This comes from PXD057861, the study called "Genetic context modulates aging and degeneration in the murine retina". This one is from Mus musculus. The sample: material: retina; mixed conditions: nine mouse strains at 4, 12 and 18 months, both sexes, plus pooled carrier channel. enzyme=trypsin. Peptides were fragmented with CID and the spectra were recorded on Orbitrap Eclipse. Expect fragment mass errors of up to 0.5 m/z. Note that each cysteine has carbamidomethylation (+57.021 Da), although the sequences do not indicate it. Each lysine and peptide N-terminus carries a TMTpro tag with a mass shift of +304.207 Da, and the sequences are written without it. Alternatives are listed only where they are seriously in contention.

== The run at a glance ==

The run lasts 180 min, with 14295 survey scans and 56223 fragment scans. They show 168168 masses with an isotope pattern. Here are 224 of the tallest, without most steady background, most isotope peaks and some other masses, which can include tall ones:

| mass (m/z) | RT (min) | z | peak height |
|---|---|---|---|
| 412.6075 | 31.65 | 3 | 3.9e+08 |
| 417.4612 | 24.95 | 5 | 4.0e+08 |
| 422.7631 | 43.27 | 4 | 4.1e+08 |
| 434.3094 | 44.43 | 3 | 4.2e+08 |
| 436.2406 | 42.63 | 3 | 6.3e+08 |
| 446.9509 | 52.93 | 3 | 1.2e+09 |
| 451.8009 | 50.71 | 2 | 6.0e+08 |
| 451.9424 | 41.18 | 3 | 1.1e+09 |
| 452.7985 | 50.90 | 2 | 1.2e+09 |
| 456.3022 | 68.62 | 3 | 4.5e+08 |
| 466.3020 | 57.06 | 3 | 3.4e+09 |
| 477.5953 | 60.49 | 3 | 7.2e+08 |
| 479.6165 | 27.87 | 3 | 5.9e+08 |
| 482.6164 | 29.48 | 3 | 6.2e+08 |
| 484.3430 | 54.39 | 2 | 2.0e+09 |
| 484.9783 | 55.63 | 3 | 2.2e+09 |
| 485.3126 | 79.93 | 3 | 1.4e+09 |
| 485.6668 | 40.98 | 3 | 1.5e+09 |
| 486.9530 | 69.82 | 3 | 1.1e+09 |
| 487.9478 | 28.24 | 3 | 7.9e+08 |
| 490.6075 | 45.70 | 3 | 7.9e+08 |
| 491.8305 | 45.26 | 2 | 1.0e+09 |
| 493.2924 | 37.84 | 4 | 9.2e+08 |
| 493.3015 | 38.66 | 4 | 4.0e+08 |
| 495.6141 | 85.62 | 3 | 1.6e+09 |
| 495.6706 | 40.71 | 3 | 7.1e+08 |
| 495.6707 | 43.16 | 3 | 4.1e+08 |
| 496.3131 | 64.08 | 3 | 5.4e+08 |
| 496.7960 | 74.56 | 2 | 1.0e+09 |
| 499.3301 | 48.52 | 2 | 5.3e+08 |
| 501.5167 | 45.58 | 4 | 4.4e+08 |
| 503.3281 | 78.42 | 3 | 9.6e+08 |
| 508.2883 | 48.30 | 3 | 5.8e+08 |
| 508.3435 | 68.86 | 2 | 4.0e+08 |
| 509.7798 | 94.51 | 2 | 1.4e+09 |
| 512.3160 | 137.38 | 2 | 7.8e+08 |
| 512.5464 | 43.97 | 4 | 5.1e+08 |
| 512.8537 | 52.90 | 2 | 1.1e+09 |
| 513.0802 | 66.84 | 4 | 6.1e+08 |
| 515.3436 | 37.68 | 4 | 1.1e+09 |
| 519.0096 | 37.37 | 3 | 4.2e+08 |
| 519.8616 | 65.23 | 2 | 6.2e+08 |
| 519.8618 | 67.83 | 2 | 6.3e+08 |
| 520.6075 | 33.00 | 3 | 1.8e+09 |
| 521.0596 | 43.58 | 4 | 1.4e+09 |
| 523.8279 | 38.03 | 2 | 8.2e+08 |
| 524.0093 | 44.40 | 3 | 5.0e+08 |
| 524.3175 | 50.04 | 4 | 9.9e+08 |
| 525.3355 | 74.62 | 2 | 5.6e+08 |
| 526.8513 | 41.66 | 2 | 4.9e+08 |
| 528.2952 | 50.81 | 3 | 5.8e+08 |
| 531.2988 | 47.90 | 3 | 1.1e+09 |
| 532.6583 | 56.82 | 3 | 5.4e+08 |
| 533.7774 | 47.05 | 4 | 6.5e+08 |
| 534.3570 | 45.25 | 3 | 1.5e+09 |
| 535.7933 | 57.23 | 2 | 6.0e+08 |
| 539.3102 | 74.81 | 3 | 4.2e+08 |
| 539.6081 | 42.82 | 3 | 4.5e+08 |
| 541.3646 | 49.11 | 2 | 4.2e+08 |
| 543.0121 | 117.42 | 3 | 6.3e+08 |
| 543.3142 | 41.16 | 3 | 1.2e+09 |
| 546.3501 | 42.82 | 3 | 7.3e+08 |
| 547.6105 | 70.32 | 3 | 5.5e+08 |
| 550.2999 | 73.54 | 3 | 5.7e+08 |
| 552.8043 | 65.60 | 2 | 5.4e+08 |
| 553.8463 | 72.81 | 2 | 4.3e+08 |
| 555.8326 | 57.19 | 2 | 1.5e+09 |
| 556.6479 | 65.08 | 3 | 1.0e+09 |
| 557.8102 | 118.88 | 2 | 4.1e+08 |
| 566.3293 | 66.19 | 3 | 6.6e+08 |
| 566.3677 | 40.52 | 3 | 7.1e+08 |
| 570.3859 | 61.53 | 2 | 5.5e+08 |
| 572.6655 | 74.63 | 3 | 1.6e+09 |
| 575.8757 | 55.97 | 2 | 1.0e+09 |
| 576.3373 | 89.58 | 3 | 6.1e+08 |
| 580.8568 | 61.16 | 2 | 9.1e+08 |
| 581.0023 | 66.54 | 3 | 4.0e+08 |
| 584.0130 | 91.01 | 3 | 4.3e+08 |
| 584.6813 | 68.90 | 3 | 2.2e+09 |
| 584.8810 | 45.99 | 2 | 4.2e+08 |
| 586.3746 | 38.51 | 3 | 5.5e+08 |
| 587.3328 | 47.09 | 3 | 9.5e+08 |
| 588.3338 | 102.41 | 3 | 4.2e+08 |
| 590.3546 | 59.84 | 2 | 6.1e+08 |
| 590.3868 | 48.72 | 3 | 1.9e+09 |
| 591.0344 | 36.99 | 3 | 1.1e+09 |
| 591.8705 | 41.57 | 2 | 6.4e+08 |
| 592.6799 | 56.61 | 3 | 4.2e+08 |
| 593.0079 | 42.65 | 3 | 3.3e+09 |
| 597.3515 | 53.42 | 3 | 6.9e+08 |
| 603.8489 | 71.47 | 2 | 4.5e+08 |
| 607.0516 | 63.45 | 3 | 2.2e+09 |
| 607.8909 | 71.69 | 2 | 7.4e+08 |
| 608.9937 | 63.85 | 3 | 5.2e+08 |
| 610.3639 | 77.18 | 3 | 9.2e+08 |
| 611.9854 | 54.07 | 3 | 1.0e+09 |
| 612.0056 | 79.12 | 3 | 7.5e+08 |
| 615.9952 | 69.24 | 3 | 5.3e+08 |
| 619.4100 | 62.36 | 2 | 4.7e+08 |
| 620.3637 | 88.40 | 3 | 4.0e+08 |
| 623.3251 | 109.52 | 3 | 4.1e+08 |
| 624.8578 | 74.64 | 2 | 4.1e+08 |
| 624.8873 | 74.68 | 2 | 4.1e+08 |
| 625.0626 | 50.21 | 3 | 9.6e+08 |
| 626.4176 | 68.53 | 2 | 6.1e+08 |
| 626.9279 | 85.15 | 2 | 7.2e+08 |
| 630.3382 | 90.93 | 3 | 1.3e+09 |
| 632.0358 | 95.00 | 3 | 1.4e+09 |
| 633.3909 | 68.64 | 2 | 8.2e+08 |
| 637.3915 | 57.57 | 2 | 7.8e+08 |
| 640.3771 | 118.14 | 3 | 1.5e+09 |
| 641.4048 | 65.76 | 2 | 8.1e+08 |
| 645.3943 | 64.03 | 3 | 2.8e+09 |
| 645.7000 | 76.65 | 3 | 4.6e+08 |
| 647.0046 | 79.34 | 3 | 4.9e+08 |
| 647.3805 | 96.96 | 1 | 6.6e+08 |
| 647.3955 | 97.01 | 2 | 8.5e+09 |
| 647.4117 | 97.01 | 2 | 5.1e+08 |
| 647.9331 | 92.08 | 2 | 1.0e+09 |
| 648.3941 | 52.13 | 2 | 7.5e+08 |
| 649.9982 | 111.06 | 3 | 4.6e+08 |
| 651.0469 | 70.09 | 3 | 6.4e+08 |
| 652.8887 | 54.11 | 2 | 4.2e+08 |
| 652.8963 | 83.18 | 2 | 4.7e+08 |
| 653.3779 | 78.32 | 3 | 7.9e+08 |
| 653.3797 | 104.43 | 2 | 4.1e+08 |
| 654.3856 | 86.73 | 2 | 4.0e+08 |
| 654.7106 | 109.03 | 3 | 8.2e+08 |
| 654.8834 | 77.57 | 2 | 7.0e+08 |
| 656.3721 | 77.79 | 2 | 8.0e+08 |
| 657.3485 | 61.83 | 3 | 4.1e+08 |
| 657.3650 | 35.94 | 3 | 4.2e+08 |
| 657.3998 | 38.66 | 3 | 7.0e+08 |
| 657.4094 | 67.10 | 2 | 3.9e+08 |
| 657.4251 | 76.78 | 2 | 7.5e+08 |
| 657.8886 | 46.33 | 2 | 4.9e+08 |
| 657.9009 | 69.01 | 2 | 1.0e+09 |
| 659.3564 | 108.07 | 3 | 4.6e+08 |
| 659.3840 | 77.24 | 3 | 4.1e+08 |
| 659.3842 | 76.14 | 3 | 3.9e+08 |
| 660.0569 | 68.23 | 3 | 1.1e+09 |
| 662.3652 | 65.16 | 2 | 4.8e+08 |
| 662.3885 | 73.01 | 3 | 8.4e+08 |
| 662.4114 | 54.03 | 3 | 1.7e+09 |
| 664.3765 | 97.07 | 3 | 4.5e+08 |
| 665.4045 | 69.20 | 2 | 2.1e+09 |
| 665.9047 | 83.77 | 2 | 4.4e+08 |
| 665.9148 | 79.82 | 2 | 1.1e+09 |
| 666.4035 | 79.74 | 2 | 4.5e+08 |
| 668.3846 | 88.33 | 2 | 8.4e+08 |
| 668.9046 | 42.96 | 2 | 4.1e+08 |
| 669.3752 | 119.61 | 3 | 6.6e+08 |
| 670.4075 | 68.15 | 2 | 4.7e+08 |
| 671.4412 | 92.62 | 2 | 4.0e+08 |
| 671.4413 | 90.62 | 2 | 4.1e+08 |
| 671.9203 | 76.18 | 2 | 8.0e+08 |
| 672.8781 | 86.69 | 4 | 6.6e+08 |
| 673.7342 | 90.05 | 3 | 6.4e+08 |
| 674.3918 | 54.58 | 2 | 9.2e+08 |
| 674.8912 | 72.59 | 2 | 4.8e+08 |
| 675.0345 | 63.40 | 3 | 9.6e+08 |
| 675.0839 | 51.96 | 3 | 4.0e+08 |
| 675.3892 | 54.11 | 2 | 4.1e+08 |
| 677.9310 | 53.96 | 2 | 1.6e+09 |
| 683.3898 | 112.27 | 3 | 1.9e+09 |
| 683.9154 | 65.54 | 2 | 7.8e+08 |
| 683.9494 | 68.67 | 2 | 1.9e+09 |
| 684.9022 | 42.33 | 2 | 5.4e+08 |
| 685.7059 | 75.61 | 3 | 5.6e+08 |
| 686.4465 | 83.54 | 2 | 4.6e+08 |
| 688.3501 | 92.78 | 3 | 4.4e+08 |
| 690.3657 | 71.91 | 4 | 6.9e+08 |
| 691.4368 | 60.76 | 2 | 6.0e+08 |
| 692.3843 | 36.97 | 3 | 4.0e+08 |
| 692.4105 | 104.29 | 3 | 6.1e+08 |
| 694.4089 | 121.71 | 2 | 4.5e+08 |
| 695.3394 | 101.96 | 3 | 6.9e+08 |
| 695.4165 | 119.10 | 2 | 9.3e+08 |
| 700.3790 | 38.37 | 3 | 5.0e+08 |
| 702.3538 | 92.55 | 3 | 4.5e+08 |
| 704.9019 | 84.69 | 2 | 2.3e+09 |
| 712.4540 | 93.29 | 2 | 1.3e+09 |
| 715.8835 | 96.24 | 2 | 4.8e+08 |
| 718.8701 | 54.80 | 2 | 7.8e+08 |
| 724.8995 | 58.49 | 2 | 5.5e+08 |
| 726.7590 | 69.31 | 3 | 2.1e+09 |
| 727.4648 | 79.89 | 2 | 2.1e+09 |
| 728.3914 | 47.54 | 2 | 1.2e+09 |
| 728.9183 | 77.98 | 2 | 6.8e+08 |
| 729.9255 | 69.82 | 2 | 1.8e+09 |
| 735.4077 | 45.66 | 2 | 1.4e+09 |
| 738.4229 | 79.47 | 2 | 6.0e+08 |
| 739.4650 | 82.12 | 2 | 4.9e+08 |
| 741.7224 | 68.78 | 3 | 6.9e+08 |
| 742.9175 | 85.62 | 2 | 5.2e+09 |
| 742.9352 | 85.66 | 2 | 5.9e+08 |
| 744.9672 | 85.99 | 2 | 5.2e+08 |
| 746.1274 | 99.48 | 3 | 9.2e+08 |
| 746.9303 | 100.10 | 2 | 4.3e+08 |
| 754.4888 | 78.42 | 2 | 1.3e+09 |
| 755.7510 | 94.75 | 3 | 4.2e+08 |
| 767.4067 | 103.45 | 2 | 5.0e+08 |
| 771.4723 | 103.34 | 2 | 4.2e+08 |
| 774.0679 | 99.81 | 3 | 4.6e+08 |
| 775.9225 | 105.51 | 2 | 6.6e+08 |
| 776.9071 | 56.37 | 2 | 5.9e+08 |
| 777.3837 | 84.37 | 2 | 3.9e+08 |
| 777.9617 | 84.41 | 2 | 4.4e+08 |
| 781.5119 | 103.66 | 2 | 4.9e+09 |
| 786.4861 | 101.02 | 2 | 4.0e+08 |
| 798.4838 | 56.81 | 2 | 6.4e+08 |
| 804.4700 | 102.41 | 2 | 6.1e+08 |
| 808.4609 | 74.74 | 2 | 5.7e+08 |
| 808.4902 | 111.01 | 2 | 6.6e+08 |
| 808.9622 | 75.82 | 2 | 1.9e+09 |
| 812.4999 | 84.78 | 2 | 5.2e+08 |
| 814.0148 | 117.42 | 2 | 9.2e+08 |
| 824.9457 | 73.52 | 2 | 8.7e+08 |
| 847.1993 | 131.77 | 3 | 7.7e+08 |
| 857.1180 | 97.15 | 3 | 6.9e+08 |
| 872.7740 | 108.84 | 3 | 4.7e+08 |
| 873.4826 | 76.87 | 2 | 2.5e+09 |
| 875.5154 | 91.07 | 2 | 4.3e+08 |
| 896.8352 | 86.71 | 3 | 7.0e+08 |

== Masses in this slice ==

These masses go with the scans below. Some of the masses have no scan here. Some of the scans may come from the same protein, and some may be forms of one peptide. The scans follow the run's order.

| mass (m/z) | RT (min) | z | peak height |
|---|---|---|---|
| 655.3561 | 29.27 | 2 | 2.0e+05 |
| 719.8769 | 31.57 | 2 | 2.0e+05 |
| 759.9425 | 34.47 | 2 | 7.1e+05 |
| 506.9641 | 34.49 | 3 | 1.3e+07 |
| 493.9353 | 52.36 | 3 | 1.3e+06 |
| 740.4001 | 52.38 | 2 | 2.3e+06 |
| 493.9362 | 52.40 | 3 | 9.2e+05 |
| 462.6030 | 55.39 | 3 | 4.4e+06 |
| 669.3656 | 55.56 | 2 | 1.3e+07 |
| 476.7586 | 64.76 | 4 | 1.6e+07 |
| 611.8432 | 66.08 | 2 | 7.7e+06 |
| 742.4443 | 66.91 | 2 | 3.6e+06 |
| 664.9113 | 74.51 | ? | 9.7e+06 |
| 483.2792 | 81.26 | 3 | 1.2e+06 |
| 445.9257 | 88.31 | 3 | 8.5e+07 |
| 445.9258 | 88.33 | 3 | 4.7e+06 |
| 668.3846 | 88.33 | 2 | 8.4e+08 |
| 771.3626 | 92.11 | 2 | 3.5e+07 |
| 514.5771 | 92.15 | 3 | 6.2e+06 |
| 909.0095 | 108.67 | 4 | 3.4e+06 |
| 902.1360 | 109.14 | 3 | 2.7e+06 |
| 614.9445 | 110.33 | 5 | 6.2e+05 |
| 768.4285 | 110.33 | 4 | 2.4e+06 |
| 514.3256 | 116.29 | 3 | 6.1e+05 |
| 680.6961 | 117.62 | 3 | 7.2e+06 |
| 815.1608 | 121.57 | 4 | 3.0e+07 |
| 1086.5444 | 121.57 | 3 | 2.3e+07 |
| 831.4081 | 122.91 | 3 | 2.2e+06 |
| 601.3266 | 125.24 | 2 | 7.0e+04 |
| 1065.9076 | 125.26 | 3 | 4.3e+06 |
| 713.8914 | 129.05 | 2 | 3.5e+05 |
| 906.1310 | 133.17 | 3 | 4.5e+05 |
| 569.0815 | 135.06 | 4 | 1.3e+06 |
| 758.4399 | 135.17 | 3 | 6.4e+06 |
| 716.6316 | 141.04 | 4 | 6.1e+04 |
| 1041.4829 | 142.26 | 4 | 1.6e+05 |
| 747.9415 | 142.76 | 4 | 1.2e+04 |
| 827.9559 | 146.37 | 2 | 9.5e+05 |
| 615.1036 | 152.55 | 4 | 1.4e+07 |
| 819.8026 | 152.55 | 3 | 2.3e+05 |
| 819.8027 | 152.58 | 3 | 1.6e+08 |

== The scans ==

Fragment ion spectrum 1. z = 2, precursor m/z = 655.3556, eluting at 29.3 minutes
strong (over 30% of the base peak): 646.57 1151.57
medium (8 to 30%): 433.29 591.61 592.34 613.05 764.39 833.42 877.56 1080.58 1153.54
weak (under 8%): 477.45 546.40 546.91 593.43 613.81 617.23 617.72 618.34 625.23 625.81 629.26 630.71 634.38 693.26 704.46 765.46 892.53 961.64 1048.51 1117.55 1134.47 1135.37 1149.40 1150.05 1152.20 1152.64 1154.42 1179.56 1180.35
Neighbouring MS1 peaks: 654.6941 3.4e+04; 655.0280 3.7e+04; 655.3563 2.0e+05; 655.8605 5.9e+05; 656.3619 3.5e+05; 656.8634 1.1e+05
Peptide: QIASEQSSR
Posterior probability: 0.99
From: Saccharopine dehydrogenase-like oxidoreductase (Sccpdh, Q8R127)
Fragment matches: b1 = 433.29, y4 = 477.45, b2 = 546.40, b3 = 617.23, p-H2O²⁺ = 646.57, y6 = 693.26, b4 = 704.46, y7 = 764.39, y7 iso1 = 765.46, b5 = 833.42, y8 = 877.56, b6 = 961.64, b7 = 1048.51, b8-H2O = 1117.55

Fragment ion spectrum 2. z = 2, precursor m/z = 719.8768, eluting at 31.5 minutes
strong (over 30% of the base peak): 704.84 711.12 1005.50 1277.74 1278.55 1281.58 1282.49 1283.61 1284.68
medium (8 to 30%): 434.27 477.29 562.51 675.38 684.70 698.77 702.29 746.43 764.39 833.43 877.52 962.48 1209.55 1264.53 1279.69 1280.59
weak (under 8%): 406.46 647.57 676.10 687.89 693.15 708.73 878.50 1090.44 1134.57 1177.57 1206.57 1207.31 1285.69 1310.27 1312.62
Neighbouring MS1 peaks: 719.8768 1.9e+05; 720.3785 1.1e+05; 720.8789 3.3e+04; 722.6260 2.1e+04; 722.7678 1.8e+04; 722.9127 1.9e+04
Relative to scan 1, this peptide measures about 129.04 Da heavier. Recurring here: scan 1's y4, y7 and y8. Shifted by that mass: scan 1's b1 to 562.51 (b2 here), b2 to 675.38 (b3 here), b3 to 746.43 (b4 here), b4 to 833.43 (b5 here), b5 to 962.48 (b6 here).
Peptide: EQIASEQSSR
Posterior probability: 0.99
From: Saccharopine dehydrogenase-like oxidoreductase (Sccpdh, Q8R127)
Fragment matches: b1 = 434.27, y4 = 477.29, b2 = 562.51, a3 = 647.57, b3 = 675.38, p-H2O²⁺ = 711.12, b4 = 746.43, y7 = 764.39, b5 = 833.43, y8 = 877.52, y8 iso1 = 878.50, b6 = 962.48, y9 = 1005.50, b7 = 1090.44, b8 = 1177.57, b9 = 1264.53

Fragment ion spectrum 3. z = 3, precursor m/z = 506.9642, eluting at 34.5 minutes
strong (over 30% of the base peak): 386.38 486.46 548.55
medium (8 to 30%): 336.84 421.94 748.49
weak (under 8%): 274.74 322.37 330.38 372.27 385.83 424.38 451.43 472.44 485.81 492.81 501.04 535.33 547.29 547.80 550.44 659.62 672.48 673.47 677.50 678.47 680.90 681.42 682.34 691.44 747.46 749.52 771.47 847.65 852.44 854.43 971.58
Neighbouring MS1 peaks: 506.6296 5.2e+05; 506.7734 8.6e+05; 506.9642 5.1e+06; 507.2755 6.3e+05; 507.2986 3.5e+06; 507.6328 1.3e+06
Peptide: TEHVAEPK
Posterior probability: 0.99
From: Protein MGARP (Mgarp, Q8VI64)
Fragment matches: y2²⁺ = 274.74, b3²⁺ = 336.84, y7³⁺ = 372.27, b4²⁺ = 386.38, b5²⁺ = 421.94, y1 = 451.43, b6²⁺ = 486.46, y2 = 548.55, y3-H2O = 659.62, b3 = 672.48, b3 iso1 = 673.47, y3 = 677.50, y3 iso1 = 678.47, y4 = 748.49, y4 iso1 = 749.52, b4 = 771.47, b6 = 971.58

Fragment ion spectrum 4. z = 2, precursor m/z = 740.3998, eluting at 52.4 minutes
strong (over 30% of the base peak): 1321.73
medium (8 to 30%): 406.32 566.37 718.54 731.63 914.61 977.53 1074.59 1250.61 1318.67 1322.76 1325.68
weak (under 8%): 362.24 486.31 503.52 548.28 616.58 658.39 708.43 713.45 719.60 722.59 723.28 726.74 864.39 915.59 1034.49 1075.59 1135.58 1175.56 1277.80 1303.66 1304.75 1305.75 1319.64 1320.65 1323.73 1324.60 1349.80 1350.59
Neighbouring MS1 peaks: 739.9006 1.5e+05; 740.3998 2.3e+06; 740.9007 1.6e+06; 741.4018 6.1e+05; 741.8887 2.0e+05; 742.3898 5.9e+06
Peptide: TCPSNLGTGLR
Posterior probability: 0.99
From: Creatine kinase B-type (Ckb, Q04447) (or a close relative)
Fragment matches: b1 = 406.32, y5-NH3 = 486.31, b2-H2O = 548.28, b2 = 566.37, y6 = 616.58, y7-NH3 = 713.45, a4 = 722.59, p-H2O²⁺ = 731.63, b5 = 864.39, y9 = 914.61, y9 iso1 = 915.59, b6 = 977.53, b7 = 1034.49, y10 = 1074.59, y10 iso1 = 1075.59, b8 = 1135.58, b9-NH3 = 1175.56, a10 = 1277.80, b10 = 1305.75

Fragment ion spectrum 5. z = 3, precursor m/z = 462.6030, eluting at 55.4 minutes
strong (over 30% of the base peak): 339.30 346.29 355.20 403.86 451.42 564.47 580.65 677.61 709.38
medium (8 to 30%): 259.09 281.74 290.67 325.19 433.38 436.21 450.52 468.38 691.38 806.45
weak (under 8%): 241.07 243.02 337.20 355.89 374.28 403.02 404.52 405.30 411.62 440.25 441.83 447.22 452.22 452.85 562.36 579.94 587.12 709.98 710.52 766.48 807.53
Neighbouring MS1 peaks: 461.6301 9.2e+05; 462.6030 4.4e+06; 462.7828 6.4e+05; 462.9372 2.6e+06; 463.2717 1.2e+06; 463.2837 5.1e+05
Peptide: MGALEEK
Posterior probability: 0.99
From: Liprin-alpha-3 (Ppfia3, P60469)
Fragment matches: y2²⁺ = 290.67, b4²⁺ = 339.30, y3²⁺ = 355.20, b5²⁺ = 403.86, y1-H2O = 433.38, b1 = 436.21, y1 = 451.42, b6²⁺ = 468.38, y2-H2O = 562.36, b3 = 564.47, y2 = 580.65, b4 = 677.61, y3-H2O = 691.38, y3 = 709.38, b5 = 806.45, b5 iso1 = 807.53

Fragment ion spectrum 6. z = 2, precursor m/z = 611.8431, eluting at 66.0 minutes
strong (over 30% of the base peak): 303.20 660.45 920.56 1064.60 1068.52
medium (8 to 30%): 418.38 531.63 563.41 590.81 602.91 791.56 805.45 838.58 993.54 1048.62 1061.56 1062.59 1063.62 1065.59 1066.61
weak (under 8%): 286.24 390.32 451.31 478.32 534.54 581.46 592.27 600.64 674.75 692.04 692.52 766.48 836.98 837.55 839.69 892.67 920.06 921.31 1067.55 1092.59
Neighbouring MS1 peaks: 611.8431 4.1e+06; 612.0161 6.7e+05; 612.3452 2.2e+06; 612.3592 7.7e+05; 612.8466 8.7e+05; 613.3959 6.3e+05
Peptide: LIEMEQR
Posterior probability: 0.99
From: Creatine kinase B-type (Ckb, Q04447)
Fragment matches: y2-NH3 = 286.24, y2 = 303.20, a1 = 390.32, b1 = 418.38, b2 = 531.63, y4 = 563.41, p-H2O²⁺ = 602.91, b3 = 660.45, b4 = 791.56, y6 = 805.45, b5 = 920.56, b6 = 1048.62

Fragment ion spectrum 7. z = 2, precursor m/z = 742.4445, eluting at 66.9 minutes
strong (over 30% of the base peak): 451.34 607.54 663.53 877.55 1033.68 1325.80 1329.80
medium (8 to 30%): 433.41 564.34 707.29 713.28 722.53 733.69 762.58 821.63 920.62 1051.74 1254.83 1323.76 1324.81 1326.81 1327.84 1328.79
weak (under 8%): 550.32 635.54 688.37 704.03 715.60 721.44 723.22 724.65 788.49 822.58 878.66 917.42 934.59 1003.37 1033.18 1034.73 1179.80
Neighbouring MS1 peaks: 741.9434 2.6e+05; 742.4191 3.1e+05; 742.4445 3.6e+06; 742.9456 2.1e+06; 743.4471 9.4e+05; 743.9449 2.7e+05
Peptide: QMVVDGVK
Posterior probability: 0.99
From: Creatine kinase B-type (Ckb, Q04447)
Fragment matches: b1 = 433.41, y1 = 451.34, b2 = 564.34, y3 = 607.54, a3 = 635.54, b3 = 663.53, y4 = 722.53, p-H2O²⁺ = 733.69, b4 = 762.58, y5 = 821.63, y5 iso1 = 822.58, b5 = 877.55, b5 iso1 = 878.66, y6 = 920.62, b6 = 934.59, b7 = 1033.68, y7 = 1051.74

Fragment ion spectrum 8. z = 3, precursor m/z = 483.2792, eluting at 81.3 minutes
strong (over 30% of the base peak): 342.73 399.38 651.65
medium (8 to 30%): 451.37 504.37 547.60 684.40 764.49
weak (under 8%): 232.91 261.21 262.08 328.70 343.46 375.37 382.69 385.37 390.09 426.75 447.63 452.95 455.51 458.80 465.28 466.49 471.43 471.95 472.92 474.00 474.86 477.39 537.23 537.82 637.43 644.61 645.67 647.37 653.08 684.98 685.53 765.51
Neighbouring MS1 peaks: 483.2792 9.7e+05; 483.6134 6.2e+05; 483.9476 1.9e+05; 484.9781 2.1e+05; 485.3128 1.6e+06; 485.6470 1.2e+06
Peptide: IEHIFEISR
Posterior probability: 0.99
From: Astrocytic phosphoprotein PEA-15 (Pea15, Q62048)
Fragment matches: b3²⁺ = 342.73, y3 = 375.37, b4²⁺ = 399.38, y7²⁺ = 451.37, b5²⁺ = 472.92, y4 = 504.37, b2 = 547.60, b8²⁺ = 637.43, y5 = 651.65, b3 = 684.40, y6 = 764.49, y6 iso1 = 765.51

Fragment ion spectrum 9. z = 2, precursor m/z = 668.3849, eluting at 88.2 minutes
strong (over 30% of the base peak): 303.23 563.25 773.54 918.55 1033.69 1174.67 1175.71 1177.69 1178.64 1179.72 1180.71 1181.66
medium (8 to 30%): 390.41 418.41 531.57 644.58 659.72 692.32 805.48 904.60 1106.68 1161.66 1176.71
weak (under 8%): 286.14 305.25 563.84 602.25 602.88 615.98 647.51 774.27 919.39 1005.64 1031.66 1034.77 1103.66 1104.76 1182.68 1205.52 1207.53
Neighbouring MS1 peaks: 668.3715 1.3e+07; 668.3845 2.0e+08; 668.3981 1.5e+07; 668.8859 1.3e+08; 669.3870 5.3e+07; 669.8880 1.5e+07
Relative to scan 6, the neutral mass is about 113.08 Da heavier. Recurring here: that scan's b1, b2, y2, y4 and y6. Shifted by that mass: that scan's b3 to 773.54 (b4 here), b4 to 904.60 (b5 here), b5 to 1033.69 (b6 here), b6 to 1161.66 (b7 here).
Peptide: LLIEMEQR
Posterior probability: 0.99
From: Creatine kinase B-type (Ckb, Q04447)
Fragment matches: y2-NH3 = 286.14, y2 = 303.23, a1 = 390.41, b1 = 418.41, b2 = 531.57, y4 = 563.25, b3 = 644.58, p-H2O²⁺ = 659.72, y5 = 692.32, b4 = 773.54, y6 = 805.48, b5 = 904.60, y7 = 918.55, y7 iso1 = 919.39, a6 = 1005.64, b6 = 1033.69, b6 iso1 = 1034.77, b7 = 1161.66

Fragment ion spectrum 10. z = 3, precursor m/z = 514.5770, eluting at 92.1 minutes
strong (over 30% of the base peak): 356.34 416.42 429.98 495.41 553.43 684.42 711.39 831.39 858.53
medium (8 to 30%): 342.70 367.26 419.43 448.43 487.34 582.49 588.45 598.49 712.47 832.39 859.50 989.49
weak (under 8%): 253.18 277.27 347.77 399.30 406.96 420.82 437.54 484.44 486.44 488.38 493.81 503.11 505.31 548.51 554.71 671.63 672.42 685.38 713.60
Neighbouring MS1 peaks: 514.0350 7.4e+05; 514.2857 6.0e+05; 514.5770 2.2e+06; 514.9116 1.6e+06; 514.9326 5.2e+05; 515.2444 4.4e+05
Peptide: NYEFMWNPH
Posterior probability: 0.99
From: Creatine kinase B-type (Ckb, Q04447)
Fragment matches: y2 = 253.18, y4²⁺ = 277.27, y5²⁺ = 342.70, b3²⁺ = 356.34, y3 = 367.26, y6²⁺ = 416.42, b1 = 419.43, b4-H2O²⁺ = 420.82, b4²⁺ = 429.98, b5-H2O²⁺ = 486.44, b5²⁺ = 495.41, y4 = 553.43, b2 = 582.49, b6²⁺ = 588.45, y5 = 684.42, y5 iso1 = 685.38, b3 = 711.39, b3 iso1 = 712.47, y6 = 831.39, y6 iso1 = 832.39, b4 = 858.53, b4 iso1 = 859.50, b5 = 989.49

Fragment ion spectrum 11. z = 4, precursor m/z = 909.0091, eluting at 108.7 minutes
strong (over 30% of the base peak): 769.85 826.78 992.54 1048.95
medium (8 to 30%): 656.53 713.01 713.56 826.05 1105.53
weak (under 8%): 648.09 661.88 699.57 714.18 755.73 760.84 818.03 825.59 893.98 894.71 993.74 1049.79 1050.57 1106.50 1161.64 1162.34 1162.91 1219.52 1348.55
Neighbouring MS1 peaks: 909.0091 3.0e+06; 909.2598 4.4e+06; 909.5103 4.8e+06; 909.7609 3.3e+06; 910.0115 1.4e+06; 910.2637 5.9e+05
Peptide: HIAQLAGNSDLILPVPAFNVINGGSHAGNK
Posterior probability: 0.60
Close rivals: something unlisted (0.40)
From: Gamma-enolase (Eno2, P17183), if the peptide is right
Fragment matches: b10²⁺ = 656.53, y18³⁺ = 699.57, b11²⁺ = 713.01, b12²⁺ = 769.85, b13²⁺ = 826.05, y15²⁺ = 893.98, y17²⁺ = 992.54, y18²⁺ = 1048.95, y19²⁺ = 1105.53, y21²⁺ = 1219.52

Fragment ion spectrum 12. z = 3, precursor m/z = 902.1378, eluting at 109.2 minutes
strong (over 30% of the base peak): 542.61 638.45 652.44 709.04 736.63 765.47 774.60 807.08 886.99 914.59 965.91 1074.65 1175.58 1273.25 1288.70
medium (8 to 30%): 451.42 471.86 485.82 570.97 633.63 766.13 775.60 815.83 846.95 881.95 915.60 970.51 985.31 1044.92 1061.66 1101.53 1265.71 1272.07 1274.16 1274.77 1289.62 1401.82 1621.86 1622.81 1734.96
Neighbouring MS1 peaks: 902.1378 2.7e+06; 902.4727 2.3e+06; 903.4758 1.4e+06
Peptide: MWNPHLGYILTCPSNLGTGLR
Posterior probability: 0.99
From: Creatine kinase B-type (Ckb, Q04447)
Fragment matches: b5²⁺ = 485.82, b6²⁺ = 542.61, b7²⁺ = 570.97, b8²⁺ = 652.44, b9²⁺ = 709.04, b10²⁺ = 765.47, b11-H2O²⁺ = 807.08, b11²⁺ = 815.83, b12-H2O²⁺ = 886.99, y9 = 914.59, y9 iso1 = 915.60, b5 = 970.51, y18²⁺ = 985.31, b15²⁺ = 1044.92, y10 = 1074.65, b16²⁺ = 1101.53, y11 = 1175.58, b20²⁺ = 1265.71, y12 = 1288.70, y12 iso1 = 1289.62, y13 = 1401.82, y15 = 1621.86, y15 iso1 = 1622.81, y16 = 1734.96

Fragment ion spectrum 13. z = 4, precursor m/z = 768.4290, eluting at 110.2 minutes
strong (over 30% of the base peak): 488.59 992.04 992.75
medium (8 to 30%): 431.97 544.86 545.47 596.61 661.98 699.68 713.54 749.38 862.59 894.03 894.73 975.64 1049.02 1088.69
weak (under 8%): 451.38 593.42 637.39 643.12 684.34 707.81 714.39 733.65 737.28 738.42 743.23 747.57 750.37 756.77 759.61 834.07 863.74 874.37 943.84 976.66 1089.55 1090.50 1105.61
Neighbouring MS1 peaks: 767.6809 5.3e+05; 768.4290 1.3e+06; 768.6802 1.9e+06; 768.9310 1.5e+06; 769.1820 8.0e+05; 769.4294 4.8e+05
Peptide: AGNSDLILPVPAFNVINGGSHAGNK
Posterior probability: 0.90
From: Gamma-enolase (Eno2, P17183)
Fragment matches: b6²⁺ = 431.97, y1 = 451.38, b8²⁺ = 544.86, y15³⁺ = 596.61, y17³⁺ = 661.98, y18³⁺ = 699.68, y19³⁺ = 737.28, b5 = 749.38, b5 iso1 = 750.37, b6 = 862.59, b6 iso1 = 863.74, y15²⁺ = 894.03, y16²⁺ = 943.84, b7 = 975.64, b7 iso1 = 976.66, y17²⁺ = 992.04, y18²⁺ or b18²⁺ = 1049.02, b8 = 1088.69, b8 iso1 = 1089.55

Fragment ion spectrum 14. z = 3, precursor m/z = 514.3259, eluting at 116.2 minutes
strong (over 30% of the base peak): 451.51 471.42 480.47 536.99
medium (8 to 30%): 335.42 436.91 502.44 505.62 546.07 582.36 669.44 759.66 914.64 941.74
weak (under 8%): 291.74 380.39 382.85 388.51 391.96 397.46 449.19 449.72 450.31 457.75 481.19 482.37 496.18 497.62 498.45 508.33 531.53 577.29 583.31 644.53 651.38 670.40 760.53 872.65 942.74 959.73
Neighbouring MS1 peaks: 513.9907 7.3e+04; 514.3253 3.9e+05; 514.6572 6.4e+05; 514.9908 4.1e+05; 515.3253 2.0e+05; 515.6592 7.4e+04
Peptide: LILDLSMK
Posterior probability: 0.99
From: Spermine synthase (Sms, P97355)
Fragment matches: y3²⁺ = 335.42, b4²⁺ = 380.39, y4²⁺ = 391.96, b5²⁺ = 436.91, y1 = 451.51, b6-H2O²⁺ = 471.42, b6²⁺ = 480.47, y6²⁺ = 505.62, b2 = 531.53, b7-H2O²⁺ = 536.99, b7²⁺ = 546.07, y2 = 582.36, y2 iso1 = 583.31, b3 = 644.53, y3-H2O = 651.38, y3 = 669.44, y3 iso1 = 670.40, b4 = 759.66, b4 iso1 = 760.53, b5 = 872.65, b6-H2O = 941.74, b6-H2O iso1 = 942.74, b6 = 959.73

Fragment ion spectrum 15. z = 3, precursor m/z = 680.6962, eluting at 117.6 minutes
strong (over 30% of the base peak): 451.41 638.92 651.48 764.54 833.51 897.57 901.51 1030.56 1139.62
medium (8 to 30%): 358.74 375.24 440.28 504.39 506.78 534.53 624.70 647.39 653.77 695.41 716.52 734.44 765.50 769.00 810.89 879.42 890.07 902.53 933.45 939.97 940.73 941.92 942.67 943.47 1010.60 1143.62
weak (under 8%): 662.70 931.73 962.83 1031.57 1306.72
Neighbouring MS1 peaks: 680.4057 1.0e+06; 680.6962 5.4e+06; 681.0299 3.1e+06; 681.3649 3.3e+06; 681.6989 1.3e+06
Against scan 8, the neutral mass is about 592.25 Da heavier. Shared peaks include scan 8's y3, y4, y5, y6 and y7²⁺. Moved by the same mass, divided by the ion's charge: that scan's b2 to 1139.62 (b7 here), b3²⁺ to 638.92 (b8²⁺ here), b4²⁺ to 695.41 (b9²⁺ here), b5²⁺ to 769.00 (b10²⁺ here), b8²⁺ to 933.45 (b13²⁺ here).
Peptide: DNLSYIEHIFEISR
Posterior probability: 0.99
From: Astrocytic phosphoprotein PEA-15 (Pea15, Q62048)
Fragment matches: y3 = 375.24, y7²⁺ = 451.41, y4 = 504.39, y8-H2O²⁺ = 506.78, b8²⁺ = 638.92, b3 = 647.39, y5 = 651.48, y10²⁺ = 653.77, b9²⁺ = 695.41, b4 = 734.44, y6 = 764.54, y6 iso1 = 765.50, b10²⁺ = 769.00, y13²⁺ = 810.89, b11²⁺ = 833.51, b5-H2O = 879.42, b12²⁺ = 890.07, b5 = 897.57, y7 = 901.51, y7 iso1 = 902.53, b13²⁺ = 933.45, b6 = 1010.60, y8 = 1030.56, y8 iso1 = 1031.57, b7 = 1139.62, y9 = 1143.62, y10 = 1306.72

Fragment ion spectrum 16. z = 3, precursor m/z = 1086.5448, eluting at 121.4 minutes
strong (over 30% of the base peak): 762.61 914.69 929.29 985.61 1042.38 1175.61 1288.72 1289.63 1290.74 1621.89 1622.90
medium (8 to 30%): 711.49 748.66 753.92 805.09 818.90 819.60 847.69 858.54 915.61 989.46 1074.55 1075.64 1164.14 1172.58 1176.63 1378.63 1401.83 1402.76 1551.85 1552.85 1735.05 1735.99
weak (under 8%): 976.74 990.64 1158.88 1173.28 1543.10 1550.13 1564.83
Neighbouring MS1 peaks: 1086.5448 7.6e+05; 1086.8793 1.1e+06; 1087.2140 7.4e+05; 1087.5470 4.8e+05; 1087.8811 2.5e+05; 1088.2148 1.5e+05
Against scan 12, the neutral mass is about 553.22 Da heavier. Recurring here: scan 12's y9, y10, y12, y13, y15 and y16. Shifted by that mass, divided by the ion's charge: scan 12's b5²⁺ to 762.61 (b9²⁺ here), b6²⁺ to 818.90 (b10²⁺ here), b7²⁺ to 847.69 (b11²⁺ here), b8²⁺ to 929.29 (b12²⁺ here), b16²⁺ to 1378.63 (b20²⁺ here).
Peptide: NYEFMWNPHLGYILTCPSNLGTGLR
Posterior probability: 0.99
From: Creatine kinase B-type (Ckb, Q04447)
Fragment matches: b3 = 711.49, b9²⁺ = 762.61, b10²⁺ = 818.90, b11²⁺ = 847.69, b4 = 858.54, y9 = 914.69, y9 iso1 = 915.61, b12²⁺ = 929.29, b5 = 989.46, b5 iso1 = 990.64, y19²⁺ or b14²⁺ = 1042.38, y10 = 1074.55, y10 iso1 = 1075.64, b16²⁺ = 1172.58, y11 or b6 = 1175.61, y12 = 1288.72, b7 = 1289.63, b7 iso1 = 1290.74, b20²⁺ = 1378.63, y13 = 1401.83, y13 iso1 = 1402.76, y14 = 1564.83, y15 = 1621.89, y15 iso1 = 1622.90, y16 = 1735.05, y16 iso1 = 1735.99

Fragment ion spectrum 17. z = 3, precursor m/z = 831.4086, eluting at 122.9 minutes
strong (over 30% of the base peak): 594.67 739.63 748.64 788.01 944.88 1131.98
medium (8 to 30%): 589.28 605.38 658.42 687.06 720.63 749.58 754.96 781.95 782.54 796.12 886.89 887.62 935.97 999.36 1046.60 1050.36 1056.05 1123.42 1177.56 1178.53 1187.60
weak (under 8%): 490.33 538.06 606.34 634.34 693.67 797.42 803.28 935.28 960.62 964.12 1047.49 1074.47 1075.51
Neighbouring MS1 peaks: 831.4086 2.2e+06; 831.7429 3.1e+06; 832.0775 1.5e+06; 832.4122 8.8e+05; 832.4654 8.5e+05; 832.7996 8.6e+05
Peptide: TDLNPDNLQGGDDLDPNYVL
Posterior probability: 0.90
From: Creatine kinase B-type (Ckb, Q04447)
Fragment matches: y4-H2O = 490.33, b7²⁺ = 538.06, b8²⁺ = 594.67, y5 = 605.38, y5 iso1 = 606.34, b3 = 634.34, b10²⁺ = 687.06, y6 or a4 = 720.63, b4 = 748.64, b4 iso1 = 749.58, b14²⁺ = 886.89, b15²⁺ = 944.88, b6 = 960.62, y9-NH3 or a7 = 1046.60, b17²⁺ = 1050.36, b7 = 1074.47, b18²⁺ = 1131.98, y11 = 1177.56, y11 iso1 = 1178.53, b8 = 1187.60

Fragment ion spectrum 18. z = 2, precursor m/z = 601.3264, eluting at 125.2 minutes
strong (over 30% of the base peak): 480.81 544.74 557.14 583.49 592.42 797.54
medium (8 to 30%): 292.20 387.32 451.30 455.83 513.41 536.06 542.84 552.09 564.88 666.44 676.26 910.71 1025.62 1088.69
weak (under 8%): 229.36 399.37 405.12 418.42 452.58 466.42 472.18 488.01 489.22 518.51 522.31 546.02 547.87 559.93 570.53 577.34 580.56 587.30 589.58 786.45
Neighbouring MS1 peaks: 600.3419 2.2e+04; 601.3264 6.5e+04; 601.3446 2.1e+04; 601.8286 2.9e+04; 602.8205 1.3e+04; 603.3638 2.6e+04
Peptide: ITFMLDSA
Posterior probability: 0.99
From: Ubiquitin-like domain-containing CTD phosphatase 1 (Ublcp1, Q8BGR9)
Fragment matches: y3 = 292.20, y4-H2O = 387.32, y4 = 405.12, b1 = 418.42, p-H2O²⁺ = 592.42, b3 = 666.44, b4 = 797.54, b5 = 910.71, b6 = 1025.62

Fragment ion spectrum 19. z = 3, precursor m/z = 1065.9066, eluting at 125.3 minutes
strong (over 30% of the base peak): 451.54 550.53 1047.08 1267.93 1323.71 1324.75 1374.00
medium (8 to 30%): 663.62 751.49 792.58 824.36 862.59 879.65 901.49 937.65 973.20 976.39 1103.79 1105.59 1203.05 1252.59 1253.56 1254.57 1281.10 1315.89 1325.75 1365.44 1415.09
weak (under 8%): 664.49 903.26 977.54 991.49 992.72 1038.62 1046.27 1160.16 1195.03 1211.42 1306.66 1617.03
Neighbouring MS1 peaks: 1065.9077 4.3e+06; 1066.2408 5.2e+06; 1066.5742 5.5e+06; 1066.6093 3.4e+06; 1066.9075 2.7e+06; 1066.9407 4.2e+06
Peptide: ATNVGDEGGFAPNILENSEALELVK
Posterior probability: 0.99
From: Gamma-enolase (Eno2, P17183)
Fragment matches: y1 = 451.54, y2 = 550.53, y3 = 663.62, y4 = 792.58, b14²⁺ = 824.36, b6 = 862.59, y13-H2O²⁺ = 879.65, b7 = 991.49, b9 or y7 = 1105.59, b21²⁺ = 1203.05, b10 = 1252.59, y21²⁺ = 1253.56, b11 or b23²⁺ = 1323.71

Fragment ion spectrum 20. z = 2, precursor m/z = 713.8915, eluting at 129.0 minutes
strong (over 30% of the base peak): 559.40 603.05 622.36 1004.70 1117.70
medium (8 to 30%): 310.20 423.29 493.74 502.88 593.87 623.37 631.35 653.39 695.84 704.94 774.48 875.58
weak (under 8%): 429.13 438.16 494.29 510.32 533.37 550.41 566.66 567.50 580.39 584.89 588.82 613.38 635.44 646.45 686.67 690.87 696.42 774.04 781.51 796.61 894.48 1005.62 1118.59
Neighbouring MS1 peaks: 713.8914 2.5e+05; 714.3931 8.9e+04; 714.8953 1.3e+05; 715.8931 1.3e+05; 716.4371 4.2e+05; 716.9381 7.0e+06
Peptide: DLLQTELSGF
Posterior probability: 0.99
From: Protein S100 (S100a1, Q91V77)
Fragment matches: y3 = 310.20, y4 = 423.29, b2 = 533.37, y6-H2O = 635.44, b3 = 646.45, y6 = 653.39, p-H2O²⁺ = 704.94, b4 = 774.48, y7 = 781.51, b5 = 875.58, y8 = 894.48, b6 = 1004.70, b6 iso1 = 1005.62, b7 = 1117.70, b7 iso1 = 1118.59

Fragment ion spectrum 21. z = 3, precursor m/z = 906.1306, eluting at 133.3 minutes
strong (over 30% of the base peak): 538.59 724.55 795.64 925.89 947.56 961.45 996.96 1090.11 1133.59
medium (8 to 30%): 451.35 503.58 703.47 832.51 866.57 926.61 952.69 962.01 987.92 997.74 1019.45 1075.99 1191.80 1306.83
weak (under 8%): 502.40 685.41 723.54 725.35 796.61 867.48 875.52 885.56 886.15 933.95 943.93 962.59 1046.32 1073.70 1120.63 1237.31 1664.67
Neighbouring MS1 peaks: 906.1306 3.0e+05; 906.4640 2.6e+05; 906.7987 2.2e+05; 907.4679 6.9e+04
Peptide: VVSIEDPFDQDDWAAWSK
Posterior probability: 0.99
From: Gamma-enolase (Eno2, P17183)
Fragment matches: y1 = 451.35, b2 = 503.58, y2 = 538.59, b4 = 703.47, y3 = 724.55, y3 iso1 = 725.35, y4 = 795.64, y4 iso1 = 796.61, b5 = 832.51, y5 = 866.57, y5 iso1 = 867.48, y12²⁺ = 885.56, b13²⁺ = 925.89, y13-H2O²⁺ = 933.95, b6 = 947.56, b14-H2O²⁺ = 952.69, b14²⁺ = 961.45, b15-H2O²⁺ = 987.92, b15²⁺ = 996.96, b16²⁺ = 1090.11, b17²⁺ = 1133.59, b8 = 1191.80, b9 = 1306.83, b12 = 1664.67

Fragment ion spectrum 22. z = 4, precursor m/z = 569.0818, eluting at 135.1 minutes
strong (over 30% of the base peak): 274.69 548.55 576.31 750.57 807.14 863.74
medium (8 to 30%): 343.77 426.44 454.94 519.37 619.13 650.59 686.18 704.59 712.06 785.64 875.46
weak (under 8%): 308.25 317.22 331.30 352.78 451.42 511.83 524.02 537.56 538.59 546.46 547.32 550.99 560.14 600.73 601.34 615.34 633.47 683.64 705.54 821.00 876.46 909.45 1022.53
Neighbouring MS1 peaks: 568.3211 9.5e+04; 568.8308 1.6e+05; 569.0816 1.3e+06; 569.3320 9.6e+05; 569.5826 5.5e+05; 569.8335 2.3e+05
Peptide: QLSAFGEYVAEILPK
Posterior probability: 0.99
From: NADH dehydrogenase [ubiquinone] iron-sulfur protein 3, mitochondrial (Ndufs3, Q9DCT2)
Fragment matches: y2²⁺ = 274.69, b5²⁺ = 426.44, y1 = 451.42, b6²⁺ = 454.94, b7²⁺ = 519.37, y7²⁺ = 537.56, b2 = 546.46, y2 = 548.55, y8²⁺ = 619.13, b3 = 633.47, b9²⁺ = 650.59, y9²⁺ = 683.64, b10²⁺ = 686.18, b4 = 704.59, b4 iso1 = 705.54, y10²⁺ = 712.06, b11²⁺ = 750.57, y11²⁺ = 785.64, b12²⁺ = 807.14, y12²⁺ = 821.00, b13²⁺ = 863.74

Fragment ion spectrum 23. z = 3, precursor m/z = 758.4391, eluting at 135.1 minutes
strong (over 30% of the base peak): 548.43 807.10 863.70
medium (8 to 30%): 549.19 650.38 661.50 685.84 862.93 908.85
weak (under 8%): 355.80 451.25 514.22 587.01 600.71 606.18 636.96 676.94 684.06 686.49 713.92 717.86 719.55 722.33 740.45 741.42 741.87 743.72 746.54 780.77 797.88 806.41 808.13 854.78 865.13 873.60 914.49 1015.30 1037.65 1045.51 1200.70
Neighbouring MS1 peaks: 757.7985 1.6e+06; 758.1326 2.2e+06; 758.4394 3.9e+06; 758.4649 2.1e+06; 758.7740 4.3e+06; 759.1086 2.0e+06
Same neutral mass as scan 22, in a different charge state and at about the same time. Shared peaks include scan 22's b9²⁺, b10²⁺, b12²⁺, b13²⁺, y1 and y2.
Peptide: QLSAFGEYVAEILPK
Posterior probability: 0.90
From: NADH dehydrogenase [ubiquinone] iron-sulfur protein 3, mitochondrial (Ndufs3, Q9DCT2)
Fragment matches: y1 = 451.25, y2 = 548.43, b9²⁺ = 650.38, y3 = 661.50, b10-H2O²⁺ = 676.94, b10²⁺ = 685.84, b4-H2O = 686.49, b12²⁺ = 807.10, b13²⁺ = 863.70, b7 = 1037.65, b8 = 1200.70

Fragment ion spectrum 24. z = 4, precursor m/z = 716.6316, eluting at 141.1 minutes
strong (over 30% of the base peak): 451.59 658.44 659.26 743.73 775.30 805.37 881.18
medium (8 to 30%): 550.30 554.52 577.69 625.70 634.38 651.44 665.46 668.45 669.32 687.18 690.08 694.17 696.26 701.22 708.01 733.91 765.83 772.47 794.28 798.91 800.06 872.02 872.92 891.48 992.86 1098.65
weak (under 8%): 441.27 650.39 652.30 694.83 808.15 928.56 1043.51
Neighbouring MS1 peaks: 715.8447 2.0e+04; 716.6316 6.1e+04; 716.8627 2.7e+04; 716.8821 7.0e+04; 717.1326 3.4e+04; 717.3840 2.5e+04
Peptide: EAFTDADNFGIQFPLDLDVK
Posterior probability: 0.90
From: Phospholipid scramblase 1 (Plscr1, Q9JJ00)
Fragment matches: y1 = 451.59, y2 = 550.30, b3-H2O = 634.38, b9²⁺ = 658.44, y3 = 665.46, b10²⁺ = 687.18, y9²⁺ = 690.08, b11²⁺ = 743.73, y11²⁺ = 775.30, b13-H2O²⁺ = 872.02, b13²⁺ = 881.18, b16²⁺ = 1043.51

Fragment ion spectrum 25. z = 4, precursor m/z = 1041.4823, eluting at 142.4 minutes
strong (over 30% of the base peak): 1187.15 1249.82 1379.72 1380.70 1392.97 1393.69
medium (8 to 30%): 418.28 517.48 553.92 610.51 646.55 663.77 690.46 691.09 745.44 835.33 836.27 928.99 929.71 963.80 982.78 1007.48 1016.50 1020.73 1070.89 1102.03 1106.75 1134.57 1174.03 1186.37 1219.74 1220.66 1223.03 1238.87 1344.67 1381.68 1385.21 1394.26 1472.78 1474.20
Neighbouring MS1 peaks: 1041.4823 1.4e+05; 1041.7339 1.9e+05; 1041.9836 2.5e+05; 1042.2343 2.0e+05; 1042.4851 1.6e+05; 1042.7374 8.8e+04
Peptide: EESLEDVLCPPPDNDDVINDFDIEDEVVEVENR
Posterior probability: 0.90
From: Ubiquitin-like domain-containing CTD phosphatase 1 (Ublcp1, Q8BGR9)
Fragment matches: y3 = 418.28, y4 = 517.48, b7²⁺ = 553.92, b8²⁺ = 610.51, b9²⁺ = 690.46, y6 = 745.44, b6 = 1007.48, b8 = 1219.74, b8 iso1 = 1220.66, b9 = 1379.72, b9 iso1 = 1380.70, y24²⁺ = 1392.97, y25²⁺ = 1472.78

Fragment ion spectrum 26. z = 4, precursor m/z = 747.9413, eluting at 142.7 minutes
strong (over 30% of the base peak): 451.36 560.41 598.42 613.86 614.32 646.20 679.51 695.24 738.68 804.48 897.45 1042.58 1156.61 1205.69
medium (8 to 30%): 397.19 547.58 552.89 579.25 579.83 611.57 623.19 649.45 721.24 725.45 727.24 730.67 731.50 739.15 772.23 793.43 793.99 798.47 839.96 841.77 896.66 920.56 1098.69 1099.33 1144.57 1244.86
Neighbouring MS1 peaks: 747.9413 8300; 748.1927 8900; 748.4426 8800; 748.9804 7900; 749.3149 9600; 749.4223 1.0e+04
Peptide: ELKDLLQTELSGFLDVQK
Posterior probability: 0.99
From: Protein S100 (S100a1, Q91V77)
Fragment matches: y4²⁺ = 397.19, y1 = 451.36, y2 = 579.25, b7²⁺ = 725.45, y4 = 793.43, b9²⁺ = 839.96, b10²⁺ = 896.66, b13²⁺ = 1042.58, b14²⁺ = 1098.69, b15²⁺ = 1156.61, b16²⁺ = 1205.69

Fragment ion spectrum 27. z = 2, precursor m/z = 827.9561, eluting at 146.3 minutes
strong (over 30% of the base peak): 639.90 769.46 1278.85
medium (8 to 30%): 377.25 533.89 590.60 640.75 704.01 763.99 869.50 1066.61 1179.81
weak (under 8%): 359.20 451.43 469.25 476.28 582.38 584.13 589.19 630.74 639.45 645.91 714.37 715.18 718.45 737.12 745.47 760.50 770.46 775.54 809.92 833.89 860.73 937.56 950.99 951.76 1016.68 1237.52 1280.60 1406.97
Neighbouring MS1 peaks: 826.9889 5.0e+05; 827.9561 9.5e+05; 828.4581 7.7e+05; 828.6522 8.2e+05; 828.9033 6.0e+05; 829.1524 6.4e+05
Peptide: LGFSEVELVQMV
Posterior probability: 0.99
From: Creatine kinase B-type (Ckb, Q04447)
Fragment matches: y3-H2O = 359.20, y3 = 377.25, y4 = 476.28, y5 = 589.19, y6 = 718.45, b6 = 937.56, b7 = 1066.61, b8 = 1179.81, b9 = 1278.85, b10 = 1406.97

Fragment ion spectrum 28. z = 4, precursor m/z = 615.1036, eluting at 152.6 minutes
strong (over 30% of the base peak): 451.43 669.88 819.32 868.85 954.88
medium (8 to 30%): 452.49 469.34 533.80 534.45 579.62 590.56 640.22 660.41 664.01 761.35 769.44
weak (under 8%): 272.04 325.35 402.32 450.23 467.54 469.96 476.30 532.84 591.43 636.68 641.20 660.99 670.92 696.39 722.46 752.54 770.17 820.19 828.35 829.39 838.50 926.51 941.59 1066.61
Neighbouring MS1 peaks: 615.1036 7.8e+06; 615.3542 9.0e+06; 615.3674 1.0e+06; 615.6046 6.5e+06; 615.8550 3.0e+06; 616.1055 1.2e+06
Peptide: LGFSEVELVQMVVDGVK
Posterior probability: 0.90
From: Creatine kinase B-type (Ckb, Q04447)
Fragment matches: y1 = 451.43, y1 iso1 = 452.49, b6²⁺ = 469.34, b7²⁺ = 533.80, y8²⁺ or b8²⁺ = 590.56, y9²⁺ or b9²⁺ = 640.22, y10²⁺ = 696.39, y4 = 722.46, y11²⁺ = 761.35, b11²⁺ = 769.44, b12²⁺ = 819.32, b5 = 838.50, b13²⁺ = 868.85, b15²⁺ = 954.88, b7 = 1066.61

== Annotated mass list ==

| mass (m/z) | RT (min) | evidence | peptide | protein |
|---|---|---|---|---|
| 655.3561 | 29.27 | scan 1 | QIASEQSSR | Sccpdh |
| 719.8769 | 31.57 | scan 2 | EQIASEQSSR | Sccpdh |
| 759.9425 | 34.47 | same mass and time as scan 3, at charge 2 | TEHVAEPK | Mgarp |
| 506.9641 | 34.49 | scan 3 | TEHVAEPK | Mgarp |
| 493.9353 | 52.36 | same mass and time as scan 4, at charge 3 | TCPSNLGTGLR | Ckb (or a close relative) |
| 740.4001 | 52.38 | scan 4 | TCPSNLGTGLR | Ckb (or a close relative) |
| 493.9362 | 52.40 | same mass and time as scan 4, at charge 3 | TCPSNLGTGLR | Ckb (or a close relative) |
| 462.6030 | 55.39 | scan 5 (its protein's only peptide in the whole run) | MGALEEK | Ppfia3 (rests on one peptide) |
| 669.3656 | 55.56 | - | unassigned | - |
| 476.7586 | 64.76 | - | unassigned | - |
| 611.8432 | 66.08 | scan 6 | LIEMEQR | Ckb |
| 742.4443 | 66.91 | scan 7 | QMVVDGVK | Ckb |
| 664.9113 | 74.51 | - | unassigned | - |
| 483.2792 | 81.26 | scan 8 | IEHIFEISR | Pea15 |
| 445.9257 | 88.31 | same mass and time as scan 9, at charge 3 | LLIEMEQR | Ckb |
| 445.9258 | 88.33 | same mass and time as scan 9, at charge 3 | LLIEMEQR | Ckb |
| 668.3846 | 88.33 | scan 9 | LLIEMEQR | Ckb |
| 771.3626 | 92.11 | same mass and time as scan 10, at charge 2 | NYEFMWNPH | Ckb |
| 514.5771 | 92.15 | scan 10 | NYEFMWNPH | Ckb |
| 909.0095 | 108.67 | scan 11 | HIAQLAGNSDLILPVPAFNVINGGSHAGNK (uncertain) | Eno2, if the peptide is right |
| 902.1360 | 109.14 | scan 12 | MWNPHLGYILTCPSNLGTGLR | Ckb |
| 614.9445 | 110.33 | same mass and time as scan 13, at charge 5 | AGNSDLILPVPAFNVINGGSHAGNK | Eno2 |
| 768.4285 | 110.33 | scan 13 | AGNSDLILPVPAFNVINGGSHAGNK | Eno2 |
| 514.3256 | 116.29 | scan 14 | LILDLSMK | Sms |
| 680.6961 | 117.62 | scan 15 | DNLSYIEHIFEISR | Pea15 |
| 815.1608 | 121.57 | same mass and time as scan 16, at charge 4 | NYEFMWNPHLGYILTCPSNLGTGLR | Ckb |
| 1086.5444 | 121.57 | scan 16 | NYEFMWNPHLGYILTCPSNLGTGLR | Ckb |
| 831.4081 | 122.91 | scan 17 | TDLNPDNLQGGDDLDPNYVL | Ckb |
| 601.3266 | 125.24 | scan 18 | ITFMLDSA | Ublcp1 |
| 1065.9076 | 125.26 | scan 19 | ATNVGDEGGFAPNILENSEALELVK | Eno2 |
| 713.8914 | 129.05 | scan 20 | DLLQTELSGF | S100a1 |
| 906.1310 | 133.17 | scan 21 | VVSIEDPFDQDDWAAWSK | Eno2 |
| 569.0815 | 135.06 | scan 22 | QLSAFGEYVAEILPK | Ndufs3 |
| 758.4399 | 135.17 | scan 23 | QLSAFGEYVAEILPK | Ndufs3 |
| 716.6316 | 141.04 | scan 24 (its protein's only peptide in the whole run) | EAFTDADNFGIQFPLDLDVK | Plscr1 (rests on one peptide) |
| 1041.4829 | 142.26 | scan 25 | EESLEDVLCPPPDNDDVINDFDIEDEVVEVENR | Ublcp1 |
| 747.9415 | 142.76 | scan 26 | ELKDLLQTELSGFLDVQK | S100a1 |
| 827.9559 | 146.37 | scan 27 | LGFSEVELVQMV | Ckb |
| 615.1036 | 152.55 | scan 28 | LGFSEVELVQMVVDGVK | Ckb |
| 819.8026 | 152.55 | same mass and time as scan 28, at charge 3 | LGFSEVELVQMVVDGVK | Ckb |
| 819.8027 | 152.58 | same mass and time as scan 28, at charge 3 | LGFSEVELVQMVVDGVK | Ckb |

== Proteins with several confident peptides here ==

- Scans 1 and 2: 2 peptides of Saccharopine dehydrogenase-like oxidoreductase (Sccpdh, Q8R127). These scans cover residues 30-39 of its 429 residues.
- Scans 4, 6, 7, 9, 10, 12, 16, 17, 27 and 28: 10 peptides of Creatine kinase B-type (Ckb, Q04447). These scans cover residues 108-127, 268-292 and 342-366 of its 381 residues. 1 of the peptides could also come from a close relative.
- Scans 8 and 15: 2 peptides of Astrocytic phosphoprotein PEA-15 (Pea15, Q62048). These scans cover residues 58-71 of its 130 residues.
- Scans 13, 19 and 21: 3 peptides of Gamma-enolase (Eno2, P17183). These scans cover residues 138-162, 204-228 and 289-306 of its 434 residues. Scan 11 may belong here too.
- Scans 18 and 25: 2 peptides of Ubiquitin-like domain-containing CTD phosphatase 1 (Ublcp1, Q8BGR9). These scans cover residues 79-111 and 207-214 of its 318 residues.
- Scans 20 and 26: 2 peptides of Protein S100 (S100a1, Q91V77). These scans cover residues 33-50 of its 94 residues.